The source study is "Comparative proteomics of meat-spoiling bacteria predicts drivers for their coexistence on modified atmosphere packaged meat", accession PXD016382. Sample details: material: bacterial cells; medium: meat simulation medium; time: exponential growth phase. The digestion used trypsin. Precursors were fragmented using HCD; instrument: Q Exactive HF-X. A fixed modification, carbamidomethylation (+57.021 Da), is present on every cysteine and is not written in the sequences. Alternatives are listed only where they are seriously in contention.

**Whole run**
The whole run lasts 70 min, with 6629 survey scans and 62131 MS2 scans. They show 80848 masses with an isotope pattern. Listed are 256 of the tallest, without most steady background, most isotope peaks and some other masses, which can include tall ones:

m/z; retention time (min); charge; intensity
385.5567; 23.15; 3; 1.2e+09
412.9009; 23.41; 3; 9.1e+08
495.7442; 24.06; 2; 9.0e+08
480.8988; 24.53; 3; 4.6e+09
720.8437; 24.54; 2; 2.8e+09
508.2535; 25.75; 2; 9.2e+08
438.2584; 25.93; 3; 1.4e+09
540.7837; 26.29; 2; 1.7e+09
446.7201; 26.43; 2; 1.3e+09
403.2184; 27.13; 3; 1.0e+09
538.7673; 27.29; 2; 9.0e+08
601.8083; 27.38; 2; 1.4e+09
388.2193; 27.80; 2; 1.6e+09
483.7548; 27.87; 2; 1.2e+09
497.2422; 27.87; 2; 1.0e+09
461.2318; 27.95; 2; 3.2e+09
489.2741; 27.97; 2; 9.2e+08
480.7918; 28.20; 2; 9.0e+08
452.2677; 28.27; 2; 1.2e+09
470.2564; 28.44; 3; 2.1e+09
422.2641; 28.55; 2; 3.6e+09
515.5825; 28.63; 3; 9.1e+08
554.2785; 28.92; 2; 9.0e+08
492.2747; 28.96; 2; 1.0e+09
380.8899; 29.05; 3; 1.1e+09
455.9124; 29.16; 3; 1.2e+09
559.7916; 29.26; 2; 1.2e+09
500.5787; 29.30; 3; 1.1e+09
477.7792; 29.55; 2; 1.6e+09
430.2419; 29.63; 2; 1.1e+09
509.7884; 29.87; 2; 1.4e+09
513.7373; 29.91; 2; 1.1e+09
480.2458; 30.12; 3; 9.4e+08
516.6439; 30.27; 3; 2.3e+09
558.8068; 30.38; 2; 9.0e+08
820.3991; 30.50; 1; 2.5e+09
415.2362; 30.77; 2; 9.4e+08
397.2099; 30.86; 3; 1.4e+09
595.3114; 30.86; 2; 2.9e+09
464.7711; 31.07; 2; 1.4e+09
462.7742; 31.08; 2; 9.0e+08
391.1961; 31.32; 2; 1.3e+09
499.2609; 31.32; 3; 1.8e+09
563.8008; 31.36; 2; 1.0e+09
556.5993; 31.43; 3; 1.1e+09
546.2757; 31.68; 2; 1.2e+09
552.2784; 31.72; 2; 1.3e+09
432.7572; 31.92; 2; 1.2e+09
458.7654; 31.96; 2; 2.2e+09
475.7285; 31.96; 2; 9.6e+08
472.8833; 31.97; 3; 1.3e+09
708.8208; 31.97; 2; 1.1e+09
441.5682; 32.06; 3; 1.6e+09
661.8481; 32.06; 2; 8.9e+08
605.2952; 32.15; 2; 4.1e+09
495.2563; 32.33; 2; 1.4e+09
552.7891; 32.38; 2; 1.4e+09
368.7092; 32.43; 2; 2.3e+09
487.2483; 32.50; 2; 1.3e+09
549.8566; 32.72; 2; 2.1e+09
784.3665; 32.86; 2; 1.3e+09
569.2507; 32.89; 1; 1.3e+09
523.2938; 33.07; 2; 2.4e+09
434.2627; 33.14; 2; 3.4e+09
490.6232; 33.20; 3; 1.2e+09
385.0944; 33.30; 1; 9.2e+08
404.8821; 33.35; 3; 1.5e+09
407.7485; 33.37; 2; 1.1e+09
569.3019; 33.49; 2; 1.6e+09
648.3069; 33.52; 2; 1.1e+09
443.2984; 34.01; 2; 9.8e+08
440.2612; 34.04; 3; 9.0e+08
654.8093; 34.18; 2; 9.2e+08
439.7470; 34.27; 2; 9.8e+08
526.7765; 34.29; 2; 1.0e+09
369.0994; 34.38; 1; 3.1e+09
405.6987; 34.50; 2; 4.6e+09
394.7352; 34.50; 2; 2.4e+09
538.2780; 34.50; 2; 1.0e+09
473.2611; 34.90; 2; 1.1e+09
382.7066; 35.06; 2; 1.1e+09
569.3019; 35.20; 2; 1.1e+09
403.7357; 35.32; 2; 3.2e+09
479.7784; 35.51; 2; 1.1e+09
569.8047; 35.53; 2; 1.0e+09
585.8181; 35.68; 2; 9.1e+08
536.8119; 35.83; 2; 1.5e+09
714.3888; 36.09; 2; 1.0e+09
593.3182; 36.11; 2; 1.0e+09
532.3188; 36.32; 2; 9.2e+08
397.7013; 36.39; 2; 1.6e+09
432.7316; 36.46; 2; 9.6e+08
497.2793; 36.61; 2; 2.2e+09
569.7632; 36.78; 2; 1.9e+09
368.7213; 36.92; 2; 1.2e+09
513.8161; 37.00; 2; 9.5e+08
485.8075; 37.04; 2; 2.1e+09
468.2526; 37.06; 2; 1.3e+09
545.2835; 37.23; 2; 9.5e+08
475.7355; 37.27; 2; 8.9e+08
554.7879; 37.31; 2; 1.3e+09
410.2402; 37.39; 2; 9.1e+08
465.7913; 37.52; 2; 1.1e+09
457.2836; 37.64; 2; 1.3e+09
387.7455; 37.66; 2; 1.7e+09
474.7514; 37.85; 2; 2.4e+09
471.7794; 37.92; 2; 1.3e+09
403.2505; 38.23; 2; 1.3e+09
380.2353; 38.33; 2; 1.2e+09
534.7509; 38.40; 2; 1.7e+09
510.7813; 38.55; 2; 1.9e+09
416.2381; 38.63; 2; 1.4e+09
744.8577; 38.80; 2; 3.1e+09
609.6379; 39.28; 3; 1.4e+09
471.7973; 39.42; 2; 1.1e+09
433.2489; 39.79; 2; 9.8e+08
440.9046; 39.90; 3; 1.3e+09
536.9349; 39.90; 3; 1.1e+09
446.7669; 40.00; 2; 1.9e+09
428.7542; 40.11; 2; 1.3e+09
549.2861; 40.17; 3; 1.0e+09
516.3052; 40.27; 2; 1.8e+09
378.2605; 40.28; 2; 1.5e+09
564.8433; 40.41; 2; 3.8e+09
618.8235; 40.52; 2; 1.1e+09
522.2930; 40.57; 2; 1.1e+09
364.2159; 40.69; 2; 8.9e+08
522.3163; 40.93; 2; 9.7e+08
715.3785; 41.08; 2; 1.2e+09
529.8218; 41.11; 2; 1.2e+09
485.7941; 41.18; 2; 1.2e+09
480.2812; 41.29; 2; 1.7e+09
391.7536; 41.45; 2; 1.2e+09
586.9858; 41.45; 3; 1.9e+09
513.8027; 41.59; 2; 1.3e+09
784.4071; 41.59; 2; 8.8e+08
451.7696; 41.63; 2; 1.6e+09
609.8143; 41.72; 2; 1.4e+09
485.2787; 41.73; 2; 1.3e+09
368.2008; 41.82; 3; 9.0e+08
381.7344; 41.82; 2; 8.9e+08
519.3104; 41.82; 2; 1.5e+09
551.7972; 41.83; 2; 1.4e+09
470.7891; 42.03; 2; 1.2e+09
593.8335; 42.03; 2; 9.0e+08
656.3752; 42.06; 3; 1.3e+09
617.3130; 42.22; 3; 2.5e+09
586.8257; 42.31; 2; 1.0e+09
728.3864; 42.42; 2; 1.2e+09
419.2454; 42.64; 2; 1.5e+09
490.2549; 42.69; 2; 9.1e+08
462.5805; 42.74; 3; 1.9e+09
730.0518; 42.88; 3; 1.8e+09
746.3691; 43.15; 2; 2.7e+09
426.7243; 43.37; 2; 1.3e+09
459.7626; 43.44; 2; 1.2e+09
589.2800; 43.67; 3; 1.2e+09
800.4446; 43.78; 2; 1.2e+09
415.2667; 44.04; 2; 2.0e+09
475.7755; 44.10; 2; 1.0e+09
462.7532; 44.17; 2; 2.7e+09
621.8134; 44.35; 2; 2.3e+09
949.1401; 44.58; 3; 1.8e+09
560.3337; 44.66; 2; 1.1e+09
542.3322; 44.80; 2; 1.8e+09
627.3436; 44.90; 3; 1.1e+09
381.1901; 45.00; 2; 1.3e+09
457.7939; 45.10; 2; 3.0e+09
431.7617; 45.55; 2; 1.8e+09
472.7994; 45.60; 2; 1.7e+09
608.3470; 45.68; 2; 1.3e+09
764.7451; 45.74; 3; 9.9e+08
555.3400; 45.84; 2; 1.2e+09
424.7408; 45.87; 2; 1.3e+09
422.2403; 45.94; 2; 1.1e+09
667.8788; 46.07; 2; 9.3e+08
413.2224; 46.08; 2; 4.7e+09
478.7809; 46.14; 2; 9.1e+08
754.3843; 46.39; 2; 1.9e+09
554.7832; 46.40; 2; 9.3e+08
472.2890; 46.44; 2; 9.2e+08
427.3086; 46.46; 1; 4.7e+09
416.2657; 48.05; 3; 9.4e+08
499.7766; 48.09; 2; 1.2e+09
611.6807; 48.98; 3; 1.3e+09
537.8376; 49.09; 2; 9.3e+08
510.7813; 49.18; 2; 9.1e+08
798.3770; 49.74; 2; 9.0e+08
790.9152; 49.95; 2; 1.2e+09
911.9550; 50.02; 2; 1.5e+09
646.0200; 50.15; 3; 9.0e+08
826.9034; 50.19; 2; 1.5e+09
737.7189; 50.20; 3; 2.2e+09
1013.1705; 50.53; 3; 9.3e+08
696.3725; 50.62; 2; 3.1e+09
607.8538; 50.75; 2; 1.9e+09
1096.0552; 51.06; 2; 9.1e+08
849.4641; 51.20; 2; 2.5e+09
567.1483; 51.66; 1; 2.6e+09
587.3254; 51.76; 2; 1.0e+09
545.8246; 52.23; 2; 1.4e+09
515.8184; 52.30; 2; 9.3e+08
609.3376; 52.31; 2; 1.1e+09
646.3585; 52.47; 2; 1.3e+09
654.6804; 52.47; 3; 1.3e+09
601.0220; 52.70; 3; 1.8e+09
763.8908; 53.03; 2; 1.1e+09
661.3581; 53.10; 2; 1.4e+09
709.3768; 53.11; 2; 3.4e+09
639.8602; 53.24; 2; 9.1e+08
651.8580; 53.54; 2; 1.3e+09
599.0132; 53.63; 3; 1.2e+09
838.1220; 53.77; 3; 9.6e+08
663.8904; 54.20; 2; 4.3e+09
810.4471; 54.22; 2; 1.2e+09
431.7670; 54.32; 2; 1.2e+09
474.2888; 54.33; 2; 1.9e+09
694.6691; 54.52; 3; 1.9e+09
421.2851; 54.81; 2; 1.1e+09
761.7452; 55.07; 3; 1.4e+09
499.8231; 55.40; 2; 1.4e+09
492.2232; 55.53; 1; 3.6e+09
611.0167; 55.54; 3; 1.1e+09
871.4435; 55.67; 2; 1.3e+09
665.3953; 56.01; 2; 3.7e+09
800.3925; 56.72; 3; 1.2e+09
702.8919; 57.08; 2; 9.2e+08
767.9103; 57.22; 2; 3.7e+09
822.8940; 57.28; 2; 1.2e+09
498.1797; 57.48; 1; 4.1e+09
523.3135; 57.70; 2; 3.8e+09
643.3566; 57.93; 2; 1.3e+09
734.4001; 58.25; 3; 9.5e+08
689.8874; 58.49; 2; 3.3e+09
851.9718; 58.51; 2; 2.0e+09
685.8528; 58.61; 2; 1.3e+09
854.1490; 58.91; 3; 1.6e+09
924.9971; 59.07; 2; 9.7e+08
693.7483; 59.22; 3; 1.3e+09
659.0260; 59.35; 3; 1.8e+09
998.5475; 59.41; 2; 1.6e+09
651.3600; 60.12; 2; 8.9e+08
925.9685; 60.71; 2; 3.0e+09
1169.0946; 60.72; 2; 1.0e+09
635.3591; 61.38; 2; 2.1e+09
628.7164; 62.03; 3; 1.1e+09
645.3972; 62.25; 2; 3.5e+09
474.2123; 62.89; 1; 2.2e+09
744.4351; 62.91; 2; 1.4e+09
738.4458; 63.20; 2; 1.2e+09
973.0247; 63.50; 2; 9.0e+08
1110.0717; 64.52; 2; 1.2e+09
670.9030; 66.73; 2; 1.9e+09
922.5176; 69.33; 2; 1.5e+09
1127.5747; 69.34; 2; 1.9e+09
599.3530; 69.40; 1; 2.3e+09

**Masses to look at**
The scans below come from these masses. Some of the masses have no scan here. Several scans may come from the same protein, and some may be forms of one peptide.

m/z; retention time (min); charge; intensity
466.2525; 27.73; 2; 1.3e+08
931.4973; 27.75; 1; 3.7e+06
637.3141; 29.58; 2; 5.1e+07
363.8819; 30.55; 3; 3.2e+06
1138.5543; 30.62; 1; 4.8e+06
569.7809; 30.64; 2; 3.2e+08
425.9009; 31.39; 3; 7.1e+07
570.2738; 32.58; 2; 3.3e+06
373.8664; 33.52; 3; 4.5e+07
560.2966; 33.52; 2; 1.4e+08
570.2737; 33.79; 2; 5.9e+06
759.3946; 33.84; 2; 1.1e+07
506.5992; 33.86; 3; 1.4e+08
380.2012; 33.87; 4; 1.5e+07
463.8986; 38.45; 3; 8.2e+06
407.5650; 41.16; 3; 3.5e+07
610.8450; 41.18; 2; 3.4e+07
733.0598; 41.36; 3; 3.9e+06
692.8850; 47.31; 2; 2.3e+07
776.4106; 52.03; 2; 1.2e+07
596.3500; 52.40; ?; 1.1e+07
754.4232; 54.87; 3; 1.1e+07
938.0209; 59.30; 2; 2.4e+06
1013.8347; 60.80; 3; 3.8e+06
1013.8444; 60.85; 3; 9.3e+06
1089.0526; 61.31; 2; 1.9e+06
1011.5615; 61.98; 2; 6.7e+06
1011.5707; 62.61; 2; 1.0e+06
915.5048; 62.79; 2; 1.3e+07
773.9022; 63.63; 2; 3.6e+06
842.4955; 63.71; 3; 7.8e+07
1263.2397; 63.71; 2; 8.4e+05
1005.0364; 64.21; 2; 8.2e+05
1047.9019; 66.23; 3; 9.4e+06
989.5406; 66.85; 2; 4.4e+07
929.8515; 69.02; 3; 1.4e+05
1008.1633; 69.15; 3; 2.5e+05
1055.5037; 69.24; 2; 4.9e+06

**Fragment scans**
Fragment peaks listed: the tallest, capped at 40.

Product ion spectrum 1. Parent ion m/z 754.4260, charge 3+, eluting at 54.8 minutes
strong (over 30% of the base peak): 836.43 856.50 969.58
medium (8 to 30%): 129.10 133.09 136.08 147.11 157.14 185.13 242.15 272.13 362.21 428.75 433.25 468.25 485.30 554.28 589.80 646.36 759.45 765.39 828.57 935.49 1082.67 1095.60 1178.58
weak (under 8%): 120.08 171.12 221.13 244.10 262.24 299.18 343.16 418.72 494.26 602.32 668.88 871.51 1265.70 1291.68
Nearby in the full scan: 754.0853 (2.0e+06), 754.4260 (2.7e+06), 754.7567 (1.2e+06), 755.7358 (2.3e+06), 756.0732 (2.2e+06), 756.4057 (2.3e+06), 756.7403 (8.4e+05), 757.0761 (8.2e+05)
Fragment assignments:
* 856.50 = y8
* 969.58 = y9
* 836.43 = b8
* 554.28 = b11^2+
* 428.75 = y8^2+
* 1178.58 = b12
* 468.25 = b9^2+
* 935.49 = b9
* 136.08 = immonium Y
* 147.11 = y1
* 589.80 = b12^2+
* 129.10 = y1-H2O
* 485.30 = y9^2+
* 646.36 = y6
* 272.13 = internal-VGD
* 1082.67 = y10
* 765.39 = b7
* 362.21 = y3
* 433.25 = y4
* 157.14 = internal-AI-CO
* 759.45 = y7
* 185.13 = internal-AI
* 418.72 = b8^2+
* 171.12 = internal-AV
* 343.16 = internal-AVGD
* 244.10 = internal-GDA
* 1291.68 = b13
* 602.32 = b6
Putative peptide: TSAKDVYAVGDAILPLNVASQK selected as M+1
Chance of being right: 99%

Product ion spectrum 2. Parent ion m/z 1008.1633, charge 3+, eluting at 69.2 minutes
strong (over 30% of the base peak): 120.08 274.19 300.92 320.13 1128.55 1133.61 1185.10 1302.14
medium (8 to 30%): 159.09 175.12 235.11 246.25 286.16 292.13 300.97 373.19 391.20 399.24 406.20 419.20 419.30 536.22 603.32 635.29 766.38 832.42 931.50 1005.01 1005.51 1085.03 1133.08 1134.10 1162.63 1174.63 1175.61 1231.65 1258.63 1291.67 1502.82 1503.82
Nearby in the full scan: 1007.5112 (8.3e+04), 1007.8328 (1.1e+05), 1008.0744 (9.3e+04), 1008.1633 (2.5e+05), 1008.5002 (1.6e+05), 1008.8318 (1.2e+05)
Fragment assignments:
* 120.08 = immonium F
* 320.13 = b3
* 1128.55 = y19^2+
* 1302.14 = y22^2+
* 274.19 = y2
* 1185.10 = y20^2+
* 1258.63 = y21^2+
* 419.20 = b4
* 1005.51 = y17^2+ isotope
* 373.19 = internal-MQL
* 832.42 = y7
* 1085.03 = y18^2+
* 1174.63 = y10
* 931.50 = y8
* 1005.01 = y17^2+
* 635.29 = b6-H2O
* 406.20 = internal-YLE
* 603.32 = y5
* 175.12 = y1
* 292.13 = a3
* 235.11 = internal-SF
* 391.20 = a4
* 766.38 = b7
Putative peptide: GDFVSFLSCGMQLYLEDKVTQVDDVR selected as M+1
Chance of being right: 99%

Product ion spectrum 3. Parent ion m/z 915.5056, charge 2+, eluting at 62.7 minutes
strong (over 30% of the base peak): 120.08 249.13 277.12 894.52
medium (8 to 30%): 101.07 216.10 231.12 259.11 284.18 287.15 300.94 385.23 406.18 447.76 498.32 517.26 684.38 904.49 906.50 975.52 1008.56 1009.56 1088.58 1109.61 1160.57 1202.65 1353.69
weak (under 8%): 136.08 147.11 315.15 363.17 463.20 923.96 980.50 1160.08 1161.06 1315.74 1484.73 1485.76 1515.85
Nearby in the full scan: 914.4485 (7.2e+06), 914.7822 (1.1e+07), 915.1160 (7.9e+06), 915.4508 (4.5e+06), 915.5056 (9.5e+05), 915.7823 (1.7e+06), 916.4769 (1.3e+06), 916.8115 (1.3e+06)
Fragment assignments:
* 975.52 = y10
* 1202.65 = y12
* 906.50 = parent-H2O^2+
* 101.07 = a1
* 904.49 = y9
* 287.15 = a2
* 1315.74 = y13
* 315.15 = b2
* 147.11 = y1
* 1515.85 = y15
Putative peptide: QWSLLNLAAQSALGETK
Chance of being right: 90%

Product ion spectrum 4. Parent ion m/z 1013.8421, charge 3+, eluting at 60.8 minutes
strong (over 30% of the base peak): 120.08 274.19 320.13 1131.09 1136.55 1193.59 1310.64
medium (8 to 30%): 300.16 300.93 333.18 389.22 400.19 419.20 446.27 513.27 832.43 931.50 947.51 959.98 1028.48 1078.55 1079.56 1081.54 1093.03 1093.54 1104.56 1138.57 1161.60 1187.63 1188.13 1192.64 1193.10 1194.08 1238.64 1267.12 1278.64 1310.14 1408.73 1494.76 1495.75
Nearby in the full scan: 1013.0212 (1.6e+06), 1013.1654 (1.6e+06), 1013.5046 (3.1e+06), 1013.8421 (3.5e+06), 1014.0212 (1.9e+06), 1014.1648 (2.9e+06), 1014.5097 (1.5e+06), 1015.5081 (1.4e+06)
Fragment assignments:
* 120.08 = immonium F
* 320.13 = b3
* 274.19 = y2
* 1136.55 = y19^2+
* 1310.64 = y22^2+ isotope
* 1193.59 = y20^2+ isotope
* 832.43 = y7
* 1193.10 = y20^2+
* 1310.14 = y22^2+
* 931.50 = y8
* 419.20 = b4
* 1093.03 = y18^2+
* 389.22 = y3
Putative peptide: GDFVSFLSCGM(ox)QLYLEDKVTQVDDVR selected as M+2
Chance of being right: 90%

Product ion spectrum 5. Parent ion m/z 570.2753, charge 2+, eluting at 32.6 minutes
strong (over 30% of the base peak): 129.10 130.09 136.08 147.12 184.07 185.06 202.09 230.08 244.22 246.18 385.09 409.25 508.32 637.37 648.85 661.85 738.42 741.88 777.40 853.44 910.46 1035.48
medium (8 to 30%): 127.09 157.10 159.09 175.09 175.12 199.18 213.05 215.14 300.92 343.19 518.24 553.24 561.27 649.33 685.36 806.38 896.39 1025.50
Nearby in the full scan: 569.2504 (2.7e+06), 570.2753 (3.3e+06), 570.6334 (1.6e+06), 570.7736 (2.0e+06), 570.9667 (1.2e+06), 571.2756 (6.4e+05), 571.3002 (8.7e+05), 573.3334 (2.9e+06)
Fragment assignments:
* 230.08 = b2
* 129.10 = y1-H2O
* 910.46 = y8
* 147.12 = y1
* 409.25 = y3
* 202.09 = a2
* 130.09 = y1-NH3
* 136.08 = immonium Y
* 637.37 = y5
* 738.42 = y6
* 853.44 = y7
* 508.32 = y4
* 246.18 = y2
* 1025.50 = y9
* 213.05 = b2-NH3
* 561.27 = parent-H2O^2+
Putative peptide: NDGN(deam)TEVYVK
Chance of being right: 99%

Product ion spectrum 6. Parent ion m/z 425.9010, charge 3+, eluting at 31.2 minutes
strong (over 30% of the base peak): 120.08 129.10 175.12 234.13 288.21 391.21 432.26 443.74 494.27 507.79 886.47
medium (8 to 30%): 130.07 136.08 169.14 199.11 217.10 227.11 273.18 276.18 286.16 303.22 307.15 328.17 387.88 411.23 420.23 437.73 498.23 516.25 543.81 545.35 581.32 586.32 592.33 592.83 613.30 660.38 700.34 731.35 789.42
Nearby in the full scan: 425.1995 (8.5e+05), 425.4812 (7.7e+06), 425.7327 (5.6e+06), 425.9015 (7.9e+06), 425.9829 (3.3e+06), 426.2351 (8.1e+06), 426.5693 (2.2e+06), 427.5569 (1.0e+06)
Fragment assignments:
* 443.74 = y7^2+
* 507.79 = y8^2+
* 120.08 = immonium F
* 886.47 = y7
* 175.12 = y1
* 234.13 = a2
* 432.26 = y3
* 303.22 = y2
* 660.38 = y5
* 273.18 = y4^2+
* 789.42 = y6
* 581.32 = y9^2+
* 276.18 = internal-FK
* 387.88 = y9^3+
* 731.35 = b6
* 420.23 = parent-NH3^3+
* 199.11 = internal-PE-CO
* 545.35 = y4
* 227.11 = internal-PE
Putative peptide: NFKPEDIEKR
Chance of being right: 99%

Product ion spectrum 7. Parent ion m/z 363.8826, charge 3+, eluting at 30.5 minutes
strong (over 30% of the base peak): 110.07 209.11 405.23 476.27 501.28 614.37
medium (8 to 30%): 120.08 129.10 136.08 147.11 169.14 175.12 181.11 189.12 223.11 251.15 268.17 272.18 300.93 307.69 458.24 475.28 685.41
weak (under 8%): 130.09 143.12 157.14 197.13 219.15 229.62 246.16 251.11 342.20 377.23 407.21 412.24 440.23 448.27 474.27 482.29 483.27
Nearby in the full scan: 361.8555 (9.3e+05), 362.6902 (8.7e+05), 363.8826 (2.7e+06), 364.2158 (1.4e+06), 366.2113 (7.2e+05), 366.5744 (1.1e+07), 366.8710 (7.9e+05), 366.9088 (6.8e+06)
Fragment assignments:
* 501.28 = y5
* 209.11 = b2
* 476.27 = b5
* 405.23 = b4
* 110.07 = immonium H
* 614.37 = y6
* 175.12 = y1
* 181.11 = a2
* 685.41 = y7
* 268.17 = internal-APV
* 169.14 = internal-PV-CO
* 251.15 = y5^2+
* 307.69 = y6^2+
* 448.27 = a5
* 483.27 = y5-H2O
* 197.13 = internal-PV
* 412.24 = y4-H2O
* 246.16 = y2
Putative peptide: HAPVALAT(-h2o)TAR
Chance of being right: 45%
Lower-ranked matches: HAPVALATT(-h2o)AR (45%)

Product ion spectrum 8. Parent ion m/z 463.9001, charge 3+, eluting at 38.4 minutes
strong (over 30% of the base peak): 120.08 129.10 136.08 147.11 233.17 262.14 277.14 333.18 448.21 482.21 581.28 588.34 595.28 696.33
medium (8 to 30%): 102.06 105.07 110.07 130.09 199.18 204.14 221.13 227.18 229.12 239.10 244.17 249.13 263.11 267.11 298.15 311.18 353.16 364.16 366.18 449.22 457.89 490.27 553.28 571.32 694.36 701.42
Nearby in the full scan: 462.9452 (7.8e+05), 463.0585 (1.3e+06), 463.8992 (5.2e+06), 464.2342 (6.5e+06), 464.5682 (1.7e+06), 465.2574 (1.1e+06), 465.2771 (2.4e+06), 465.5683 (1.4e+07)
Fragment assignments:
* 120.08 = immonium F
* 581.28 = b5
* 595.28 = y5
* 448.21 = y4
* 696.33 = y6
* 482.21 = b4
* 129.10 = y1-H2O
* 333.18 = y3
* 147.11 = y1
* 262.14 = y2
* 221.13 = internal-TF-CO
* 110.07 = immonium H
* 130.09 = y1-NH3
* 267.11 = internal-HE
* 694.36 = b6
* 263.11 = internal-FD
* 353.16 = b3
* 366.18 = internal-HEV
* 553.28 = a5
* 364.16 = internal-TFD
* 102.06 = immonium E
* 249.13 = internal-TF
* 457.89 = parent-H2O^3+
* 229.12 = internal-EV
* 298.15 = y5^2+
Putative peptide: SQHEVLTFDADK
Chance of being right: 99%

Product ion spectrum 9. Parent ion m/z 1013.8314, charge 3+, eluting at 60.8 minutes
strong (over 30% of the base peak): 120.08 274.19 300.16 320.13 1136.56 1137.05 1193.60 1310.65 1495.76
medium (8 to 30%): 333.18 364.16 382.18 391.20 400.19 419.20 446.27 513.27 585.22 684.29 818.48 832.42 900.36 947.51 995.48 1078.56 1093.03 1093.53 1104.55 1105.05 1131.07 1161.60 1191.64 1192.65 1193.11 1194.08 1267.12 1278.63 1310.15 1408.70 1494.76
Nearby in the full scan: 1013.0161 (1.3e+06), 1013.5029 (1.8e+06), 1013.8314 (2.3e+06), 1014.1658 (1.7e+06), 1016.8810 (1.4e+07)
Fragment assignments:
* 120.08 = immonium F
* 320.13 = b3
* 274.19 = y2
* 1310.65 = y22^2+ isotope
* 1136.56 = y19^2+
* 832.42 = y7
* 1105.05 = y19-CH4SO^2+ isotope
* 1093.53 = y18^2+ isotope
* 1104.55 = y19-CH4SO^2+
* 1310.15 = y22^2+
* 1093.03 = y18^2+
* 419.20 = b4
* 391.20 = a4
Putative peptide: GDFVSFLSCGM(ox)QLYLEDKVTQVDDVR selected as M+2
Chance of being right: 55%
Lower-ranked matches: other (45%)

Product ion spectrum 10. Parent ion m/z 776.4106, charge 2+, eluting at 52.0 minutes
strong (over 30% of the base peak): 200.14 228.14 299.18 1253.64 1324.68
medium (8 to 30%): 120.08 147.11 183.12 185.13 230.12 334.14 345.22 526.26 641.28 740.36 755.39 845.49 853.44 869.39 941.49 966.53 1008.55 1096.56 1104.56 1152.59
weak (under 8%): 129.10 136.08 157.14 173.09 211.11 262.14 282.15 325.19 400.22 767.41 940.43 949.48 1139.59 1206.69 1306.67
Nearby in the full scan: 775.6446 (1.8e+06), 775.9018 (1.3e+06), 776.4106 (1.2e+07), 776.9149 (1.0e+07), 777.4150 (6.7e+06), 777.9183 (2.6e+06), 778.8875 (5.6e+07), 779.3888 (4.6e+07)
Fragment assignments:
* 200.14 = a2
* 228.14 = b2
* 1253.64 = y11
* 299.18 = b3
* 1324.68 = y12
* 1152.59 = y10
* 740.36 = y6
* 641.28 = y5
* 853.44 = y7
* 526.26 = y4
* 966.53 = y8
* 185.13 = internal-LA
* 1008.55 = b10-H2O
* 230.12 = internal-ATG
* 147.11 = y1
* 136.08 = immonium Y
* 400.22 = b4
* 129.10 = y1-H2O
* 282.15 = b3-NH3
* 173.09 = internal-AT
* 211.11 = b2-NH3
* 262.14 = y2
* 1306.67 = y12-H2O
* 157.14 = internal-LA-CO
Putative peptide: NLATGELLVDTYDK
Chance of being right: 99%

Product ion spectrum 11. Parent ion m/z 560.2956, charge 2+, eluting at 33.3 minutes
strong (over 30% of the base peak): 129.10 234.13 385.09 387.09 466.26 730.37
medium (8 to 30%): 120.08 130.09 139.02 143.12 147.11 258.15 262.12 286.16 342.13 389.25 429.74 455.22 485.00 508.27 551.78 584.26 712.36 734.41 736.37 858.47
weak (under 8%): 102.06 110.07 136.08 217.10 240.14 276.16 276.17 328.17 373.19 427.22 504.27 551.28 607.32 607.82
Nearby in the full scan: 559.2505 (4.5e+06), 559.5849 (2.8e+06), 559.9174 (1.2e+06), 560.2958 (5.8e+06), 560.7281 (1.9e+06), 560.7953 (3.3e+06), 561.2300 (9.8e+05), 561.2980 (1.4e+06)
Compared with scan 6, this peptide measures about 156.10 Da lighter. Shifted by that mass, divided by the ion's charge: scan 6's y2 to 147.11 (y1 here), y4 to 389.25 (y3 here), y5 to 504.27 (y4 here), y7 to 730.37 (y6 here), y8^2+ to 429.74 (y7^2+ here).
Fragment assignments:
* 730.37 = y6
* 129.10 = y1-H2O
* 234.13 = a2
* 858.47 = y7
* 147.11 = y1
* 551.78 = parent-NH3^2+
* 120.08 = immonium F
* 262.12 = b2
* 429.74 = y7^2+
* 130.09 = y1-NH3
* 389.25 = y3
* 258.15 = y2-H2O
* 584.26 = internal-PEDIE
* 342.13 = internal-PED
* 455.22 = internal-PEDI
* 712.36 = y6-H2O
* 504.27 = y4
* 373.19 = b3-NH3
* 102.06 = immonium E
Putative peptide: NFKPEDIEK
Chance of being right: 99%

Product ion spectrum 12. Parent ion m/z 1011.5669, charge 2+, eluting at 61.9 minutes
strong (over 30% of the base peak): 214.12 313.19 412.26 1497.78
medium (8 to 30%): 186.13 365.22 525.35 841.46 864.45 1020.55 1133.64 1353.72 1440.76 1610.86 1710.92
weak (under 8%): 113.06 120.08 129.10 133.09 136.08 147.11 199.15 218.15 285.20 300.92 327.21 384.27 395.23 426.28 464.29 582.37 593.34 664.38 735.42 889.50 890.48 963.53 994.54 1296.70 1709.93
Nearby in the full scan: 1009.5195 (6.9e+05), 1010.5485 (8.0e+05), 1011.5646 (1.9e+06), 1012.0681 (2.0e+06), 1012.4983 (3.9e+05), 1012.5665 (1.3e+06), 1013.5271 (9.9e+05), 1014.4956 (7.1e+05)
Fragment assignments:
* 313.19 = b3
* 214.12 = b2
* 412.26 = b4
* 1497.78 = y15
* 186.13 = a2
* 1020.55 = y10
* 1610.86 = y16
* 1133.64 = y11
* 365.22 = y3
* 1440.76 = y14
* 1353.72 = y13
* 864.45 = y8
* 525.35 = b5
* 1710.92 = y17 isotope
* 199.15 = internal-VV
* 1296.70 = y12
* 464.29 = y4
* 735.42 = y7
* 1709.93 = y17
* 285.20 = a3
* 593.34 = y5
* 664.38 = y6
* 120.08 = immonium F
* 147.11 = y1
* 889.50 = b9
* 963.53 = y9
* 218.15 = y2
* 395.23 = b4-NH3
* 582.37 = b6
* 129.10 = y1-H2O
* 384.27 = a4
* 136.08 = immonium Y
Putative peptide: NVVVIGSGYIGVEAAEVFAK
Chance of being right: 99%

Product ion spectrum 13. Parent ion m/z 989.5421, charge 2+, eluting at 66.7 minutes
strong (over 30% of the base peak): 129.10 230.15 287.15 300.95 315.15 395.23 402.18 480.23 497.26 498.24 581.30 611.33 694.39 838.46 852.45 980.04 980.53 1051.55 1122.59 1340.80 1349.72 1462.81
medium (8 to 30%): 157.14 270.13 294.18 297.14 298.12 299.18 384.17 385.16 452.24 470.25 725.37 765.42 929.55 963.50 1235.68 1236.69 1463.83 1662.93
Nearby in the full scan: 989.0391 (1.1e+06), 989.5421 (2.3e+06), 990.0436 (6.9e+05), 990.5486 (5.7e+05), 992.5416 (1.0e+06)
Fragment assignments:
* 980.53 = parent-NH3^2+
* 1122.59 = y11
* 287.15 = a2
* 1349.72 = y13
* 1051.55 = y10
* 498.24 = b4-NH3
* 581.30 = y5
* 315.15 = b2
* 838.46 = b7-NH3
* 980.04 = parent-H2O^2+
* 852.45 = y8
* 497.26 = b4-H2O
* 395.23 = y3
* 402.18 = b3
* 1462.81 = y14
* 230.15 = internal-TK
* 611.33 = b5-NH3
* 694.39 = y6
* 294.18 = y2
* 385.16 = b3-NH3
* 299.18 = internal-NLA
* 1236.69 = y12 isotope
* 1235.68 = y12
* 384.17 = b3-H2O
* 765.42 = y7
* 725.37 = b6-NH3
* 1662.93 = y16
* 297.14 = b2-H2O
* 298.12 = b2-NH3
Putative peptide: QWSLLNLAAQSALGETKF selected as M+1
Chance of being right: 99%

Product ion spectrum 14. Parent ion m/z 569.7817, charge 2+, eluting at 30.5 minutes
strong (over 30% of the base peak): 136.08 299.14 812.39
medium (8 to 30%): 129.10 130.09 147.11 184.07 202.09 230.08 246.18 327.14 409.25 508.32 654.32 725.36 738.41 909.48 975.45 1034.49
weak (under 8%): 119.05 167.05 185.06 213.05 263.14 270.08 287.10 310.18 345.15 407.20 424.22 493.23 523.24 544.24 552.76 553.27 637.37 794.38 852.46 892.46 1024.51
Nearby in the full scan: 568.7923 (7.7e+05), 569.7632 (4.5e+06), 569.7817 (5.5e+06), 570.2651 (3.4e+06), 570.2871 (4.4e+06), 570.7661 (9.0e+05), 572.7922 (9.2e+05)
Against scan 5, this peptide measures about 0.99 Da lighter. Recurring here: scan 5's b2, y1, y2, y3, y4, y5 and y6. Shifted by that mass: that scan's y7 to 852.46, y8 to 909.48, y9 to 1024.51.
Fragment assignments:
* 136.08 = immonium Y
* 230.08 = b2
* 909.48 = y8
* 147.11 = y1
* 409.25 = y3
* 202.09 = a2
* 738.41 = y6
* 508.32 = y4
* 129.10 = y1-H2O
* 246.18 = y2
* 130.09 = y1-NH3
* 637.37 = y5
* 852.46 = y7
* 213.05 = b2-NH3
* 1024.51 = y9
* 287.10 = b3
* 310.18 = y5-H2O^2+
* 892.46 = y8-NH3
* 345.15 = internal-NTE
* 263.14 = internal-VY
* 270.08 = b3-NH3
Putative peptide: NDGNTEVYVK
Chance of being right: 99%
Probable second peptide in the scan: YYSATENYK (2+, m/z 569.76): b2 327.14, y3 424.22, y4 553.27, y5 654.32, y6 725.36, y7 812.39, y8 975.45

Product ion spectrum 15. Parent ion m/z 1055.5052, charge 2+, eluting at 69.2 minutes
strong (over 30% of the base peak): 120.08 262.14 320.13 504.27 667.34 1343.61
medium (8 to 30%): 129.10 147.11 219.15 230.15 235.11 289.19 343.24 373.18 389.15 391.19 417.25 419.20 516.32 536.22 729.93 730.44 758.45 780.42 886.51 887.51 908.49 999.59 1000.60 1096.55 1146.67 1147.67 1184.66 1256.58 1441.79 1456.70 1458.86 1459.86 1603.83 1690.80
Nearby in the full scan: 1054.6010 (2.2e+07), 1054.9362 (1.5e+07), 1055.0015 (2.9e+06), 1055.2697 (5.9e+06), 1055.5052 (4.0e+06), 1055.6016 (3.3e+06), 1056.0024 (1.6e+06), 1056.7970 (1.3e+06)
Fragment assignments:
* 120.08 = immonium F
* 320.13 = b3
* 1343.61 = y11
* 667.34 = y5
* 504.27 = y4
* 262.14 = y2
* 129.10 = y1-H2O
* 391.19 = y3
* 1096.55 = y9
* 1456.70 = y12
* 373.18 = y3-H2O
* 1256.58 = y10
* 147.11 = y1
* 1690.80 = y14
* 780.42 = y6
* 419.20 = b4
* 235.11 = internal-SF
* 908.49 = y7
Putative peptide: GDFVSFLSCGMQLYLEDK selected as M+1
Chance of being right: 99%

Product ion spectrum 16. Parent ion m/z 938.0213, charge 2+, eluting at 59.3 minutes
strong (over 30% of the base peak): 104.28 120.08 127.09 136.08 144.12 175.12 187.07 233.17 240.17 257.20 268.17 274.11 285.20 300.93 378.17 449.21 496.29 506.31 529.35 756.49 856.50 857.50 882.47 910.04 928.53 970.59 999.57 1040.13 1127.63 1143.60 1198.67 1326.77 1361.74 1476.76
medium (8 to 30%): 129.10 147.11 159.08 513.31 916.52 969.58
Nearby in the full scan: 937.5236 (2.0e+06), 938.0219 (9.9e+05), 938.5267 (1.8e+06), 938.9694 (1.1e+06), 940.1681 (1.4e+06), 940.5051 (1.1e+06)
Fragment assignments:
* 449.21 = b4
* 857.50 = y8 isotope
* 856.50 = y8
* 378.17 = b3
* 970.59 = y9 isotope
* 136.08 = immonium Y
* 147.11 = y1
* 129.10 = y1-H2O
* 969.58 = y9
Putative peptide: DVYAVGDAILPLNVASQK selected as M+2
Chance of being right: 85%
Lower-ranked matches: other (15%)

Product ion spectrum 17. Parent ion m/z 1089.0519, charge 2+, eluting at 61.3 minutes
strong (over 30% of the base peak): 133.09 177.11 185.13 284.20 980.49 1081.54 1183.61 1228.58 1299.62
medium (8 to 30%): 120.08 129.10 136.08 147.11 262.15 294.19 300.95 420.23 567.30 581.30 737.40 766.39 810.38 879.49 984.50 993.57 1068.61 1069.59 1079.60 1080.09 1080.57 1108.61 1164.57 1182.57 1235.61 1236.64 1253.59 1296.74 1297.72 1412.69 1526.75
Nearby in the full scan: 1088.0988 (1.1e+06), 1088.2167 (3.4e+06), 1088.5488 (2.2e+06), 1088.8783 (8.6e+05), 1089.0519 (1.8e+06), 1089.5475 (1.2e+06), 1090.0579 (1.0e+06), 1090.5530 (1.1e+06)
Fragment assignments:
* 1299.62 = y12
* 1081.54 = y10
* 980.49 = y9
* 1228.58 = y11
* 185.13 = b2
* 284.20 = b3
* 420.23 = y4
* 1235.61 = y12-CH4SO
* 136.08 = immonium Y
* 1526.75 = y14
* 120.08 = immonium F
* 567.30 = y5
* 810.38 = y7
* 1164.57 = y11-CH4SO
* 1412.69 = y13
* 1236.64 = b12-H2O
* 262.15 = y2
Putative peptide: LAVFGYNLAM(ox)TGLNEFSASR
Chance of being right: 99%

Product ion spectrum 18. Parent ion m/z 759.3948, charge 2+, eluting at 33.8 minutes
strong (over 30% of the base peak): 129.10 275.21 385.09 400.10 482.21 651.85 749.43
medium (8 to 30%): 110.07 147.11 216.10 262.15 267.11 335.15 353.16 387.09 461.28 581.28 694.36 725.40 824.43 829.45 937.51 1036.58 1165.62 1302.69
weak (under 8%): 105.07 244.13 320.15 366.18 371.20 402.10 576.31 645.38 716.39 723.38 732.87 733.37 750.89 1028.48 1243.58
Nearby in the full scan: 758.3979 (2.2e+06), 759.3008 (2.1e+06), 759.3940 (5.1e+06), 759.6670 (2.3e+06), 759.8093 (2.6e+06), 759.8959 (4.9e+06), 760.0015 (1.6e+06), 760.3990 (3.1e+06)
Compared with scan 8, the neutral mass is about 128.10 Da heavier. Recurring here: that scan's b3, b4, b5, b6 and y1. Shifted by that mass: scan 8's y3 to 461.28 (y4 here), y4 to 576.31 (y5 here), y5 to 723.38 (y6 here), y6 to 824.43 (y7 here).
Fragment assignments:
* 651.85 = y11^2+
* 275.21 = y2
* 482.21 = b4
* 129.10 = y1-H2O
* 581.28 = b5
* 110.07 = immonium H
* 353.16 = b3
* 937.51 = y8
* 1036.58 = y9
* 1165.62 = y10
* 824.43 = y7
* 267.11 = internal-HE
* 147.11 = y1
* 461.28 = y4
* 335.15 = b3-H2O
* 694.36 = b6
* 216.10 = b2
* 1302.69 = y11
* 750.89 = parent-NH3^2+
* 1243.58 = b11
* 723.38 = y6
* 244.13 = internal-DK
* 576.31 = y5
* 366.18 = internal-HEV
Putative peptide: SQHEVLTFDADKK
Chance of being right: 99%

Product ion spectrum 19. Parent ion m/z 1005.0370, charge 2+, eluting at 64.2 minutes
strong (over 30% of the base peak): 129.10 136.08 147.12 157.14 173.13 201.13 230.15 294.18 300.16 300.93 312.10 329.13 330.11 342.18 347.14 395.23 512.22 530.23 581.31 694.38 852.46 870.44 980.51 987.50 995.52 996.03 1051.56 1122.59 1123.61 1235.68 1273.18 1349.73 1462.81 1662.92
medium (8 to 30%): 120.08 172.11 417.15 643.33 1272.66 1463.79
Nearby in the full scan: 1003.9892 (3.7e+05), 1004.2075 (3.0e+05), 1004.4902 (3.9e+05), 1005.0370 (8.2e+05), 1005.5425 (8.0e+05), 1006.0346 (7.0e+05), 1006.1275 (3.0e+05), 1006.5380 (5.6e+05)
Fragment assignments:
* 1122.59 = y11
* 1051.56 = y10
* 996.03 = parent-H2O^2+
* 1349.73 = y13
* 1662.92 = y16
* 347.14 = b2
* 329.13 = b2-H2O
* 581.31 = y5
* 852.46 = y8
* 330.11 = b2-NH3
* 300.16 = internal-LGE
* 1462.81 = y14
* 201.13 = internal-SL
* 1235.68 = y12
* 173.13 = internal-SL-CO
* 530.23 = b4-NH3
* 230.15 = internal-TK
* 870.44 = b7-NH3
* 294.18 = y2
* 980.51 = y9
* 395.23 = y3
* 694.38 = y6
* 417.15 = b3-NH3
* 120.08 = immonium F
Putative peptide: QW(diox)SLLNLAAQSALGETKF
Chance of being right: 90%

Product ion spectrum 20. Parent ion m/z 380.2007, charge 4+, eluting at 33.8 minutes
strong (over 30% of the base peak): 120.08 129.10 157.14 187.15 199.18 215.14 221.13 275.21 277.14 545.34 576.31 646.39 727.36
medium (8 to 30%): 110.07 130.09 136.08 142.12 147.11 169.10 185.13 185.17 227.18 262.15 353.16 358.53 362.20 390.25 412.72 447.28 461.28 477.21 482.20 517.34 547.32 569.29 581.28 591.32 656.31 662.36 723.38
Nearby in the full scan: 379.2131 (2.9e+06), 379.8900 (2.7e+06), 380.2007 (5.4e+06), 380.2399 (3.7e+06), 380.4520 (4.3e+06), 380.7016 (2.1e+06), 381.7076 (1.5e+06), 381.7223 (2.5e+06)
Same neutral mass as scan 18, in a different charge state and at about the same time. Recurring here: that scan's b3, b4, b5, y1, y2, y4, y5 and y6.
Fragment assignments:
* 120.08 = immonium F
* 576.31 = y5
* 129.10 = y1-H2O
* 275.21 = y2
* 147.11 = y1
* 482.20 = b4
* 581.28 = b5
* 461.28 = y4
* 723.38 = y6
* 110.07 = immonium H
* 412.72 = y7^2+
* 362.20 = y6^2+
* 130.09 = y1-NH3
* 353.16 = b3
Putative peptide: SQHEVLTFDADKK
Chance of being right: 99%

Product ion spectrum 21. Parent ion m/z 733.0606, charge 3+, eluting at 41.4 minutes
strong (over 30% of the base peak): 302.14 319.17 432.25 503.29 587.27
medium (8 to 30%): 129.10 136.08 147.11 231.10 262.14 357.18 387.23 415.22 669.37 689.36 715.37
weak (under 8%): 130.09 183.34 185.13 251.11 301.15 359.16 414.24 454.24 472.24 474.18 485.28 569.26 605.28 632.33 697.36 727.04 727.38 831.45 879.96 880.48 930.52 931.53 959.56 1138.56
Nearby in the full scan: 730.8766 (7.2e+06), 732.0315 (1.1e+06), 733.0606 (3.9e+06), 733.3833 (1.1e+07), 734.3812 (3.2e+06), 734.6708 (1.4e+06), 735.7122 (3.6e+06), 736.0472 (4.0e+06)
Fragment assignments:
* 129.10 = y1-H2O
* 147.11 = y1
* 136.08 = immonium Y
* 930.52 = b8
* 130.09 = y1-NH3
* 727.38 = parent-NH3^3+ isotope
* 831.45 = b7
* 727.04 = parent-NH3^3+
Putative peptide: DTLRPTFVKNDGNTEVYVK selected as M+1
Chance of being right: 60%
Lower-ranked matches: other (40%)

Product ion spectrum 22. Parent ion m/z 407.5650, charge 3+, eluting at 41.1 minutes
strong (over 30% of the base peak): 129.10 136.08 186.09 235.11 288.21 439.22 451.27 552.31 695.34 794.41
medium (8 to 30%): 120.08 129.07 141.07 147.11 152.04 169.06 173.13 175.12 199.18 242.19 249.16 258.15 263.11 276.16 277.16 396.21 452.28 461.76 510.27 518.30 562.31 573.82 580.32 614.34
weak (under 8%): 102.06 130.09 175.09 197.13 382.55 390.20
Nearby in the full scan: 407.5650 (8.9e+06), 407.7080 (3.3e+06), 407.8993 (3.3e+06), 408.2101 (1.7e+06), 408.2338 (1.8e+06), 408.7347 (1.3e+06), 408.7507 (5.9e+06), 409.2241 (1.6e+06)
Fragment assignments:
* 794.41 = y6
* 695.34 = y5
* 451.27 = y3
* 288.21 = y2
* 136.08 = immonium Y
* 186.09 = b2
* 461.76 = y7^2+
* 169.06 = b2-NH3
* 580.32 = y4
* 175.12 = y1
* 573.82 = y9-NH3^2+
* 242.19 = internal-IK
* 518.30 = y8^2+
* 249.16 = internal-YL-CO
* 562.31 = y4-H2O
* 277.16 = internal-YL
* 102.06 = immonium E
Putative peptide: GQIKVDEYLR
Chance of being right: 99%

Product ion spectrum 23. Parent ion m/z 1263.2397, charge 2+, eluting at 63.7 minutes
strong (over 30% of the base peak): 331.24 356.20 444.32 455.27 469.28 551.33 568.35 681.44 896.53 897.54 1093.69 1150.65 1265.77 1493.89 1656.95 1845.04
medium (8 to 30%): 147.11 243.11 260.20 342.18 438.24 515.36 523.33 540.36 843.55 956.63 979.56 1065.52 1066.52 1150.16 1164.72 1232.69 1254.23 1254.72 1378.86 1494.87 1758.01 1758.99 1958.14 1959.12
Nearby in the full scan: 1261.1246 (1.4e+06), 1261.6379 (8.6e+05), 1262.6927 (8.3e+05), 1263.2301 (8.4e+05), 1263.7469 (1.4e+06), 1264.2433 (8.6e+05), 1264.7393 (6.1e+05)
Fragment assignments:
* 568.35 = b6
* 1265.77 = y12
* 1845.04 = y17
* 1093.69 = y10
* 331.24 = y3
* 1493.89 = y14
* 681.44 = b7
* 551.33 = b6-NH3
* 356.20 = internal-LGGQ
* 469.28 = b5
* 444.32 = y4
* 1656.95 = y15
* 515.36 = y5
* 843.55 = y8
* 1254.72 = parent-NH3^2+
* 540.36 = a6
* 342.18 = internal-GGQV
* 1164.72 = y11
* 1150.16 = y22^2+
* 243.11 = internal-GGQ
* 1378.86 = y13
* 956.63 = y9
* 1758.01 = y16
* 147.11 = y1
* 260.20 = y2
* 1254.23 = parent-H2O^2+
* 979.56 = y18^2+
* 1958.14 = y18
Putative peptide: ILGGQVLSTYDITAHINTLALAIK
Chance of being right: 99%

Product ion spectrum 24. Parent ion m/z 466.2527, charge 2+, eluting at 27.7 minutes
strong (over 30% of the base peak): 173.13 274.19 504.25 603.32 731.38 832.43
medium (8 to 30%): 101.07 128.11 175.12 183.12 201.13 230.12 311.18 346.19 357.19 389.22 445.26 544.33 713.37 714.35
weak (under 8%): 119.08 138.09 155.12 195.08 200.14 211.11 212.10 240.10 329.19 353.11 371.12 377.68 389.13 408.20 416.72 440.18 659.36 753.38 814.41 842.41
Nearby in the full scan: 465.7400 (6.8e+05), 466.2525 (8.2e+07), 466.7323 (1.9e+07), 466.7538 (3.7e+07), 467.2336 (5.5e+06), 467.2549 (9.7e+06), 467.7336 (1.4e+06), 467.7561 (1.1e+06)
Fragment assignments:
* 274.19 = y2
* 603.32 = y5
* 731.38 = y6
* 173.13 = a2
* 504.25 = y4
* 832.43 = y7
* 357.19 = y6-H2O^2+
* 201.13 = b2
* 183.12 = b2-H2O
* 230.12 = internal-TQ
* 101.07 = immonium Q
* 714.35 = y6-NH3
* 389.22 = y3
* 311.18 = b3-H2O
* 175.12 = y1
* 713.37 = y6-H2O
* 408.20 = y7-NH3^2+
* 329.19 = b3
* 416.72 = y7^2+
* 212.10 = internal-TQ-H2O
* 814.41 = y7-H2O
Putative peptide: VTQVDDVR
Chance of being right: 99%

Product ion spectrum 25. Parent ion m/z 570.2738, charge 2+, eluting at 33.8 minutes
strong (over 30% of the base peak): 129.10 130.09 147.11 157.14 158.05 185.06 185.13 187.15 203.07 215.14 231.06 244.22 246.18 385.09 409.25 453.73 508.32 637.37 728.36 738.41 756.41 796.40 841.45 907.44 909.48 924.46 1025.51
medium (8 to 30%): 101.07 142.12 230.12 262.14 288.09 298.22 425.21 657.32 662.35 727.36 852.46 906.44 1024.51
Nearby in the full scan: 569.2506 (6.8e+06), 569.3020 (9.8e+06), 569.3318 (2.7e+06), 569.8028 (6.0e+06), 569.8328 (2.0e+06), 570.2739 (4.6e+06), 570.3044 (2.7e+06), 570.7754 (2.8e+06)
The same precursor as scan 5. A modification may sit on another residue here, which would move the fragments between the two sites. The peaks in common include scan 5's y1, y2, y3, y4, y5 and y6.
Fragment assignments:
* 147.11 = y1
* 231.06 = b2
* 738.41 = y6
* 409.25 = y3
* 909.48 = y8
* 129.10 = y1-H2O
* 130.09 = y1-NH3
* 246.18 = y2
* 203.07 = a2
* 637.37 = y5
* 508.32 = y4
* 1024.51 = y9
* 852.46 = y7
* 288.09 = b3
Putative peptide: N(deam)DGNTEVYVK
Chance of being right: 98%

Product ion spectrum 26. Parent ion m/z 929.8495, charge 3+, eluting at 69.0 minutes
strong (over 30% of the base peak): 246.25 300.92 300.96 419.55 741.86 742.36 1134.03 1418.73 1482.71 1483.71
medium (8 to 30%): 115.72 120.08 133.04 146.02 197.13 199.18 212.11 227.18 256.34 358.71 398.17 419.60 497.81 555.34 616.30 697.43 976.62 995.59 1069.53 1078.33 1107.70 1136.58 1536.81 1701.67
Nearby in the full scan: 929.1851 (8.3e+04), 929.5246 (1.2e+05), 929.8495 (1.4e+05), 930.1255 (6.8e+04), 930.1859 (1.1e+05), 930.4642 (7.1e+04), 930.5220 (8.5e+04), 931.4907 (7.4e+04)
Fragment assignments:
* 742.36 = y12^2+
* 1483.71 = y12
* 227.18 = b2
* 616.30 = y4
* 120.08 = immonium F
* 1136.58 = y21-NH3^2+
* 199.18 = a2
* 1107.70 = b12
Putative peptide: LILASGVTPAALPVPN(deam)ADLENIFFM(ox)R selected as M+1
Chance of being right: 25%
Lower-ranked matches: LILASGVTPAALPVPNADLEN(deam)IFFM(ox)R selected as M+1 (25%); LILASGVTPAALPVPNADLENIFFM(ox)R selected as M+2 (5%); other (45%)

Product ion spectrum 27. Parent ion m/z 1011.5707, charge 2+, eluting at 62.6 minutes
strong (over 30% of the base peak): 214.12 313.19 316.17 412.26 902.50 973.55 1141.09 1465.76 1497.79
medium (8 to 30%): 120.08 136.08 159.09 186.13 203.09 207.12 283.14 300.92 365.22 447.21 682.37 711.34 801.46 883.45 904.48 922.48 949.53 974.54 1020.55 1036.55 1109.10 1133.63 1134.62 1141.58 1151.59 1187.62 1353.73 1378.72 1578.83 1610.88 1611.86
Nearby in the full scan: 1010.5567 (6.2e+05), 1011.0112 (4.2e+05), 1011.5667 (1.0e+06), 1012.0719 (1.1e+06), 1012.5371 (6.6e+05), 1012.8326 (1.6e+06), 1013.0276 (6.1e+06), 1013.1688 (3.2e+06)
The same precursor as scan 12. Recurring here: that scan's b3, b4, y3, y10, y11, y13, y15 and y16.
Fragment assignments:
* 313.19 = b3
* 214.12 = b2
* 412.26 = b4
* 1497.79 = y15
* 186.13 = a2
* 1020.55 = y10
* 136.08 = immonium Y
* 1353.73 = y13
* 1133.63 = y11
* 1610.88 = y16
* 120.08 = immonium F
* 365.22 = y3
Putative peptide: NVVVIGSGYIGVEAAEVFAK
Chance of being right: 90%

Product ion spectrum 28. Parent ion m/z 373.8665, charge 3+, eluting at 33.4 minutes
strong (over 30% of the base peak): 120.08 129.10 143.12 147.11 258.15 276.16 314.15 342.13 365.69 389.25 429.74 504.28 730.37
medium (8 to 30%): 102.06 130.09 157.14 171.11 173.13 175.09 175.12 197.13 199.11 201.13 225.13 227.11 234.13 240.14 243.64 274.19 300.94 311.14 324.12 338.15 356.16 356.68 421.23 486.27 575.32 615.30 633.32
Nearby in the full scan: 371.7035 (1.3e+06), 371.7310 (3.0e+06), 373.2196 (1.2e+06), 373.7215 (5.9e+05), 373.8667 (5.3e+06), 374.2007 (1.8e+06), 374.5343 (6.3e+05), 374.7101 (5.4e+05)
The same neutral mass as scan 11, at another charge and at about the same time. Shared peaks include scan 11's y1, y3, y4, y6 and y7^2+.
Fragment assignments:
* 129.10 = y1-H2O
* 258.15 = y2-H2O
* 147.11 = y1
* 730.37 = y6
* 504.28 = y4
* 120.08 = immonium F
* 342.13 = internal-PED
* 276.16 = y2
* 389.25 = y3
* 429.74 = y7^2+
* 365.69 = y6^2+
* 130.09 = y1-NH3
* 102.06 = immonium E
* 199.11 = internal-PE-CO
* 356.68 = y6-H2O^2+
* 615.30 = y5-H2O
* 227.11 = internal-PE
* 234.13 = a2
* 324.12 = internal-PED-H2O
* 633.32 = y5
* 421.23 = y7-NH3^2+
Putative peptide: NFKPEDIEK
Chance of being right: 99%

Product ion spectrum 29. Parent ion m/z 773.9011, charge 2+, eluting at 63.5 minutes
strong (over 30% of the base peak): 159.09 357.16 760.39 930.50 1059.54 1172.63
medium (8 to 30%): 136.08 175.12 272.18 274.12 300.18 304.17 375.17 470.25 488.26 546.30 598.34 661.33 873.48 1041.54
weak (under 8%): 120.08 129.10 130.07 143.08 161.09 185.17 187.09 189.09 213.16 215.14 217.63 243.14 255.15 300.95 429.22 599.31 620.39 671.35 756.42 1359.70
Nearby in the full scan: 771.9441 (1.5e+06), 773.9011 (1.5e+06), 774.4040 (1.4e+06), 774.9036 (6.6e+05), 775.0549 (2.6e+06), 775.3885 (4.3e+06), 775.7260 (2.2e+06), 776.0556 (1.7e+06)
Fragment assignments:
* 159.09 = immonium W
* 1059.54 = y9
* 930.50 = y8
* 357.16 = b3-H2O
* 1172.63 = y10
* 760.39 = y6
* 375.17 = b3
* 661.33 = y5
* 272.18 = internal-WL-CO
* 546.30 = y4
* 304.17 = y2
* 873.48 = y7
* 175.12 = y1
* 300.18 = internal-WL
* 488.26 = b4
* 1041.54 = y9-H2O
* 274.12 = internal-SW
* 470.25 = b4-H2O
* 189.09 = b2
* 243.14 = internal-LE
* 185.17 = internal-LV-CO
* 429.22 = internal-WLE
* 671.35 = y11-NH3^2+
* 213.16 = internal-LV
* 215.14 = internal-LE-CO
* 161.09 = a2
Putative peptide: TSWLEGLVDLEER
Chance of being right: 99%

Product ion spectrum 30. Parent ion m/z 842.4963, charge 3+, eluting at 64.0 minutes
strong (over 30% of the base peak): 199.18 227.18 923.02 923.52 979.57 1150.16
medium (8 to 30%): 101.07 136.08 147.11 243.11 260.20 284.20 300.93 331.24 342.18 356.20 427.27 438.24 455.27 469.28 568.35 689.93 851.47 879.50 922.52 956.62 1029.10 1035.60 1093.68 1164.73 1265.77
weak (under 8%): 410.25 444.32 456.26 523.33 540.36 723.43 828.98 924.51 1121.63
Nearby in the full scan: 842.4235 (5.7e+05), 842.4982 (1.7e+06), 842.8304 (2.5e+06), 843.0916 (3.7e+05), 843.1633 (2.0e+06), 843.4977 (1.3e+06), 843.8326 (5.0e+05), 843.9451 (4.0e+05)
The same neutral mass as scan 23, at another charge and at about the same time. Shared peaks include that scan's y3, y4, y9, y10, y11, y12, y18^2+ and y22^2+.
Fragment assignments:
* 199.18 = a2
* 923.52 = y17^2+ isotope
* 979.57 = y18^2+
* 923.02 = y17^2+
* 227.18 = b2
* 1150.16 = y22^2+
* 1029.10 = y19^2+
* 243.11 = internal-GGQ
* 342.18 = internal-GGQV
* 356.20 = internal-LGGQ
* 1093.68 = y10
* 568.35 = b6
* 260.20 = y2
* 1265.77 = y12
* 879.50 = y16^2+
* 147.11 = y1
* 331.24 = y3
* 469.28 = b5
* 1164.73 = y11
* 136.08 = immonium Y
* 101.07 = immonium Q
* 284.20 = b3
* 956.62 = y9
* 689.93 = y13^2+
* 444.32 = y4
* 540.36 = a6
* 828.98 = y15^2+
* 1121.63 = y21^2+
Putative peptide: ILGGQVLSTYDITAHINTLALAIK
Chance of being right: 99%

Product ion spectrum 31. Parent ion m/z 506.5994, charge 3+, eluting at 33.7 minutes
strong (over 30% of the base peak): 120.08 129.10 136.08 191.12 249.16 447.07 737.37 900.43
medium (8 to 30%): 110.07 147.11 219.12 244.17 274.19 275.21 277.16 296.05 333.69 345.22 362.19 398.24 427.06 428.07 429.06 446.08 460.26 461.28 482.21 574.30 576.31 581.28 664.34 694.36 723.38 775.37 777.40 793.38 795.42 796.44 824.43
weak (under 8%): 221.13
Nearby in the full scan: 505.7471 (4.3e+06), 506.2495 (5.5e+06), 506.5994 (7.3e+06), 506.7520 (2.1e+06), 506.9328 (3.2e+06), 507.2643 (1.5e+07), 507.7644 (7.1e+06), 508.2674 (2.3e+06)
The same neutral mass as scan 18, in a different charge state and at about the same time. Shared peaks include scan 18's b5, b6, y1, y2, y4, y5, y6 and y7.
Fragment assignments:
* 120.08 = immonium F
* 129.10 = y1-H2O
* 581.28 = b5
* 576.31 = y5
* 723.38 = y6
* 275.21 = y2
* 482.21 = b4
* 147.11 = y1
* 824.43 = y7
* 461.28 = y4
* 694.36 = b6
* 110.07 = immonium H
* 460.26 = y8-H2O^2+
* 777.40 = b7-H2O
* 362.19 = y6^2+
Putative peptide: SQHEVLTFDADKK
Chance of being right: 99%

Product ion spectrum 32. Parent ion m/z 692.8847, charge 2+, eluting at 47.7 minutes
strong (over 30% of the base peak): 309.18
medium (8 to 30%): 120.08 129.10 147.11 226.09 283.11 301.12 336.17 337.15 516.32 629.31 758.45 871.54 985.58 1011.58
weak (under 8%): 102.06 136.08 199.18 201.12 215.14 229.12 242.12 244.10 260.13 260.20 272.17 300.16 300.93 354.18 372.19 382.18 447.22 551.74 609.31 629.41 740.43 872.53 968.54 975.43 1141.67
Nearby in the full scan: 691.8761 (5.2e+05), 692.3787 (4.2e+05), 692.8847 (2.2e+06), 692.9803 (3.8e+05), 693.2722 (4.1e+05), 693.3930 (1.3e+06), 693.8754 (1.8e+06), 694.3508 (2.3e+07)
Fragment assignments:
* 985.58 = y9
* 758.45 = y7
* 516.32 = y5
* 301.12 = b3
* 871.54 = y8
* 226.09 = b2-H2O
* 129.10 = y1-H2O
* 283.11 = b3-H2O
* 147.11 = y1
* 244.10 = b2
* 1141.67 = y11
* 382.18 = b4-H2O
* 102.06 = a1
* 609.31 = b6-H2O
* 260.20 = y2
* 300.16 = internal-ELG
Putative peptide: ENGVNLELGAQIK
Chance of being right: 99%

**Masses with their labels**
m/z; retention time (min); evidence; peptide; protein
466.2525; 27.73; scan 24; VTQVDDVR; FAD-dependent oxidoreductase (A0AAW9K4C9)
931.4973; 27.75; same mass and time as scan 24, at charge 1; VTQVDDVR; FAD-dependent oxidoreductase (A0AAW9K4C9)
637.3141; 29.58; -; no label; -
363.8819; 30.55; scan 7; HAPVALAT(-h2o)TAR (site uncertain); FAD-dependent oxidoreductase (A0AAW9K4C9)
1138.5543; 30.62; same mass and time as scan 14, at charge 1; NDGNTEVYVK; FAD-dependent oxidoreductase (A0AAW9K4C9)
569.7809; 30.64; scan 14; NDGNTEVYVK; FAD-dependent oxidoreductase (A0AAW9K4C9)
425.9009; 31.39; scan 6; NFKPEDIEKR; FAD-dependent oxidoreductase (A0AAW9K4C9)
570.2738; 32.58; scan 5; NDGN(deam)TEVYVK; FAD-dependent oxidoreductase (A0AAW9K4C9)
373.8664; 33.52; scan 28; NFKPEDIEK; FAD-dependent oxidoreductase (A0AAW9K4C9)
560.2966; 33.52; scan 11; NFKPEDIEK; FAD-dependent oxidoreductase (A0AAW9K4C9)
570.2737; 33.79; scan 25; N(deam)DGNTEVYVK; FAD-dependent oxidoreductase (A0AAW9K4C9)
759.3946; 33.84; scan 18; SQHEVLTFDADKK; FAD-dependent oxidoreductase (A0AAW9K4C9)
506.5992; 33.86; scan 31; SQHEVLTFDADKK; FAD-dependent oxidoreductase (A0AAW9K4C9)
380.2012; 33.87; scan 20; SQHEVLTFDADKK; FAD-dependent oxidoreductase (A0AAW9K4C9)
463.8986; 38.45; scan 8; SQHEVLTFDADK; FAD-dependent oxidoreductase (A0AAW9K4C9)
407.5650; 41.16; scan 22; GQIKVDEYLR; FAD-dependent oxidoreductase (A0AAW9K4C9)
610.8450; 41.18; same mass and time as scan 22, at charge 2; GQIKVDEYLR; FAD-dependent oxidoreductase (A0AAW9K4C9)
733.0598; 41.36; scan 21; DTLRPTFVKNDGNTEVYVK selected as M+1 (uncertain); FAD-dependent oxidoreductase (A0AAW9K4C9), if the peptide is right
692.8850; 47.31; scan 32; ENGVNLELGAQIK; FAD-dependent oxidoreductase (A0AAW9K4C9)
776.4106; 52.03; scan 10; NLATGELLVDTYDK; FAD-dependent oxidoreductase (A0AAW9K4C9)
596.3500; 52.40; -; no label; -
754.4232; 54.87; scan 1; TSAKDVYAVGDAILPLNVASQK selected as M+1; FAD-dependent oxidoreductase (A0AAW9K4C9)
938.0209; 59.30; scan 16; DVYAVGDAILPLNVASQK selected as M+2; FAD-dependent oxidoreductase (A0AAW9K4C9)
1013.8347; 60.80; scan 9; GDFVSFLSCGM(ox)QLYLEDKVTQVDDVR selected as M+2 (uncertain); FAD-dependent oxidoreductase (A0AAW9K4C9), if the peptide is right
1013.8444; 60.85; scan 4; GDFVSFLSCGM(ox)QLYLEDKVTQVDDVR selected as M+2; FAD-dependent oxidoreductase (A0AAW9K4C9)
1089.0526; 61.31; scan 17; LAVFGYNLAM(ox)TGLNEFSASR; FAD-dependent oxidoreductase (A0AAW9K4C9)
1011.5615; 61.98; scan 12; NVVVIGSGYIGVEAAEVFAK; FAD-dependent oxidoreductase (A0AAW9K4C9)
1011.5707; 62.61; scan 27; NVVVIGSGYIGVEAAEVFAK; FAD-dependent oxidoreductase (A0AAW9K4C9)
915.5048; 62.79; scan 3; QWSLLNLAAQSALGETK; FAD-dependent oxidoreductase (A0AAW9K4C9)
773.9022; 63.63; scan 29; TSWLEGLVDLEER; FAD-dependent oxidoreductase (A0AAW9K4C9)
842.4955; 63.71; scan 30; ILGGQVLSTYDITAHINTLALAIK; FAD-dependent oxidoreductase (A0AAW9K4C9)
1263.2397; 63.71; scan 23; ILGGQVLSTYDITAHINTLALAIK; FAD-dependent oxidoreductase (A0AAW9K4C9)
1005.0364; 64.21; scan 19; QW(diox)SLLNLAAQSALGETKF; FAD-dependent oxidoreductase (A0AAW9K4C9)
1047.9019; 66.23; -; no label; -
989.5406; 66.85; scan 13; QWSLLNLAAQSALGETKF selected as M+1; FAD-dependent oxidoreductase (A0AAW9K4C9)
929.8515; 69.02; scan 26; LILASGVTPAALPVPN(deam)ADLENIFFM(ox)R selected as M+1 (only a guess); FAD-dependent oxidoreductase (A0AAW9K4C9), if the peptide is right
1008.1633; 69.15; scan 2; GDFVSFLSCGMQLYLEDKVTQVDDVR selected as M+1; FAD-dependent oxidoreductase (A0AAW9K4C9)
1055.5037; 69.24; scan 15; GDFVSFLSCGMQLYLEDK selected as M+1; FAD-dependent oxidoreductase (A0AAW9K4C9)

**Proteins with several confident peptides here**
- Scans 1, 2, 3, 4, 5, 6, 7, 8, 10, 11, 12, 13, 14, 15, 16, 17, 18, 19, 20, 22, 23, 24, 25, 27, 28, 29, 30, 31 and 32: 20 peptides of FAD-dependent oxidoreductase (RAK27_10280, A0AAW9K4C9). These scans cover residues 34-69, 75-87, 93-106, 151-170, 203-215, 248-303, 331-350, 371-380, 390-413 and 435-452 of its 452 residues. Scans 9, 21 and 26 may belong here too.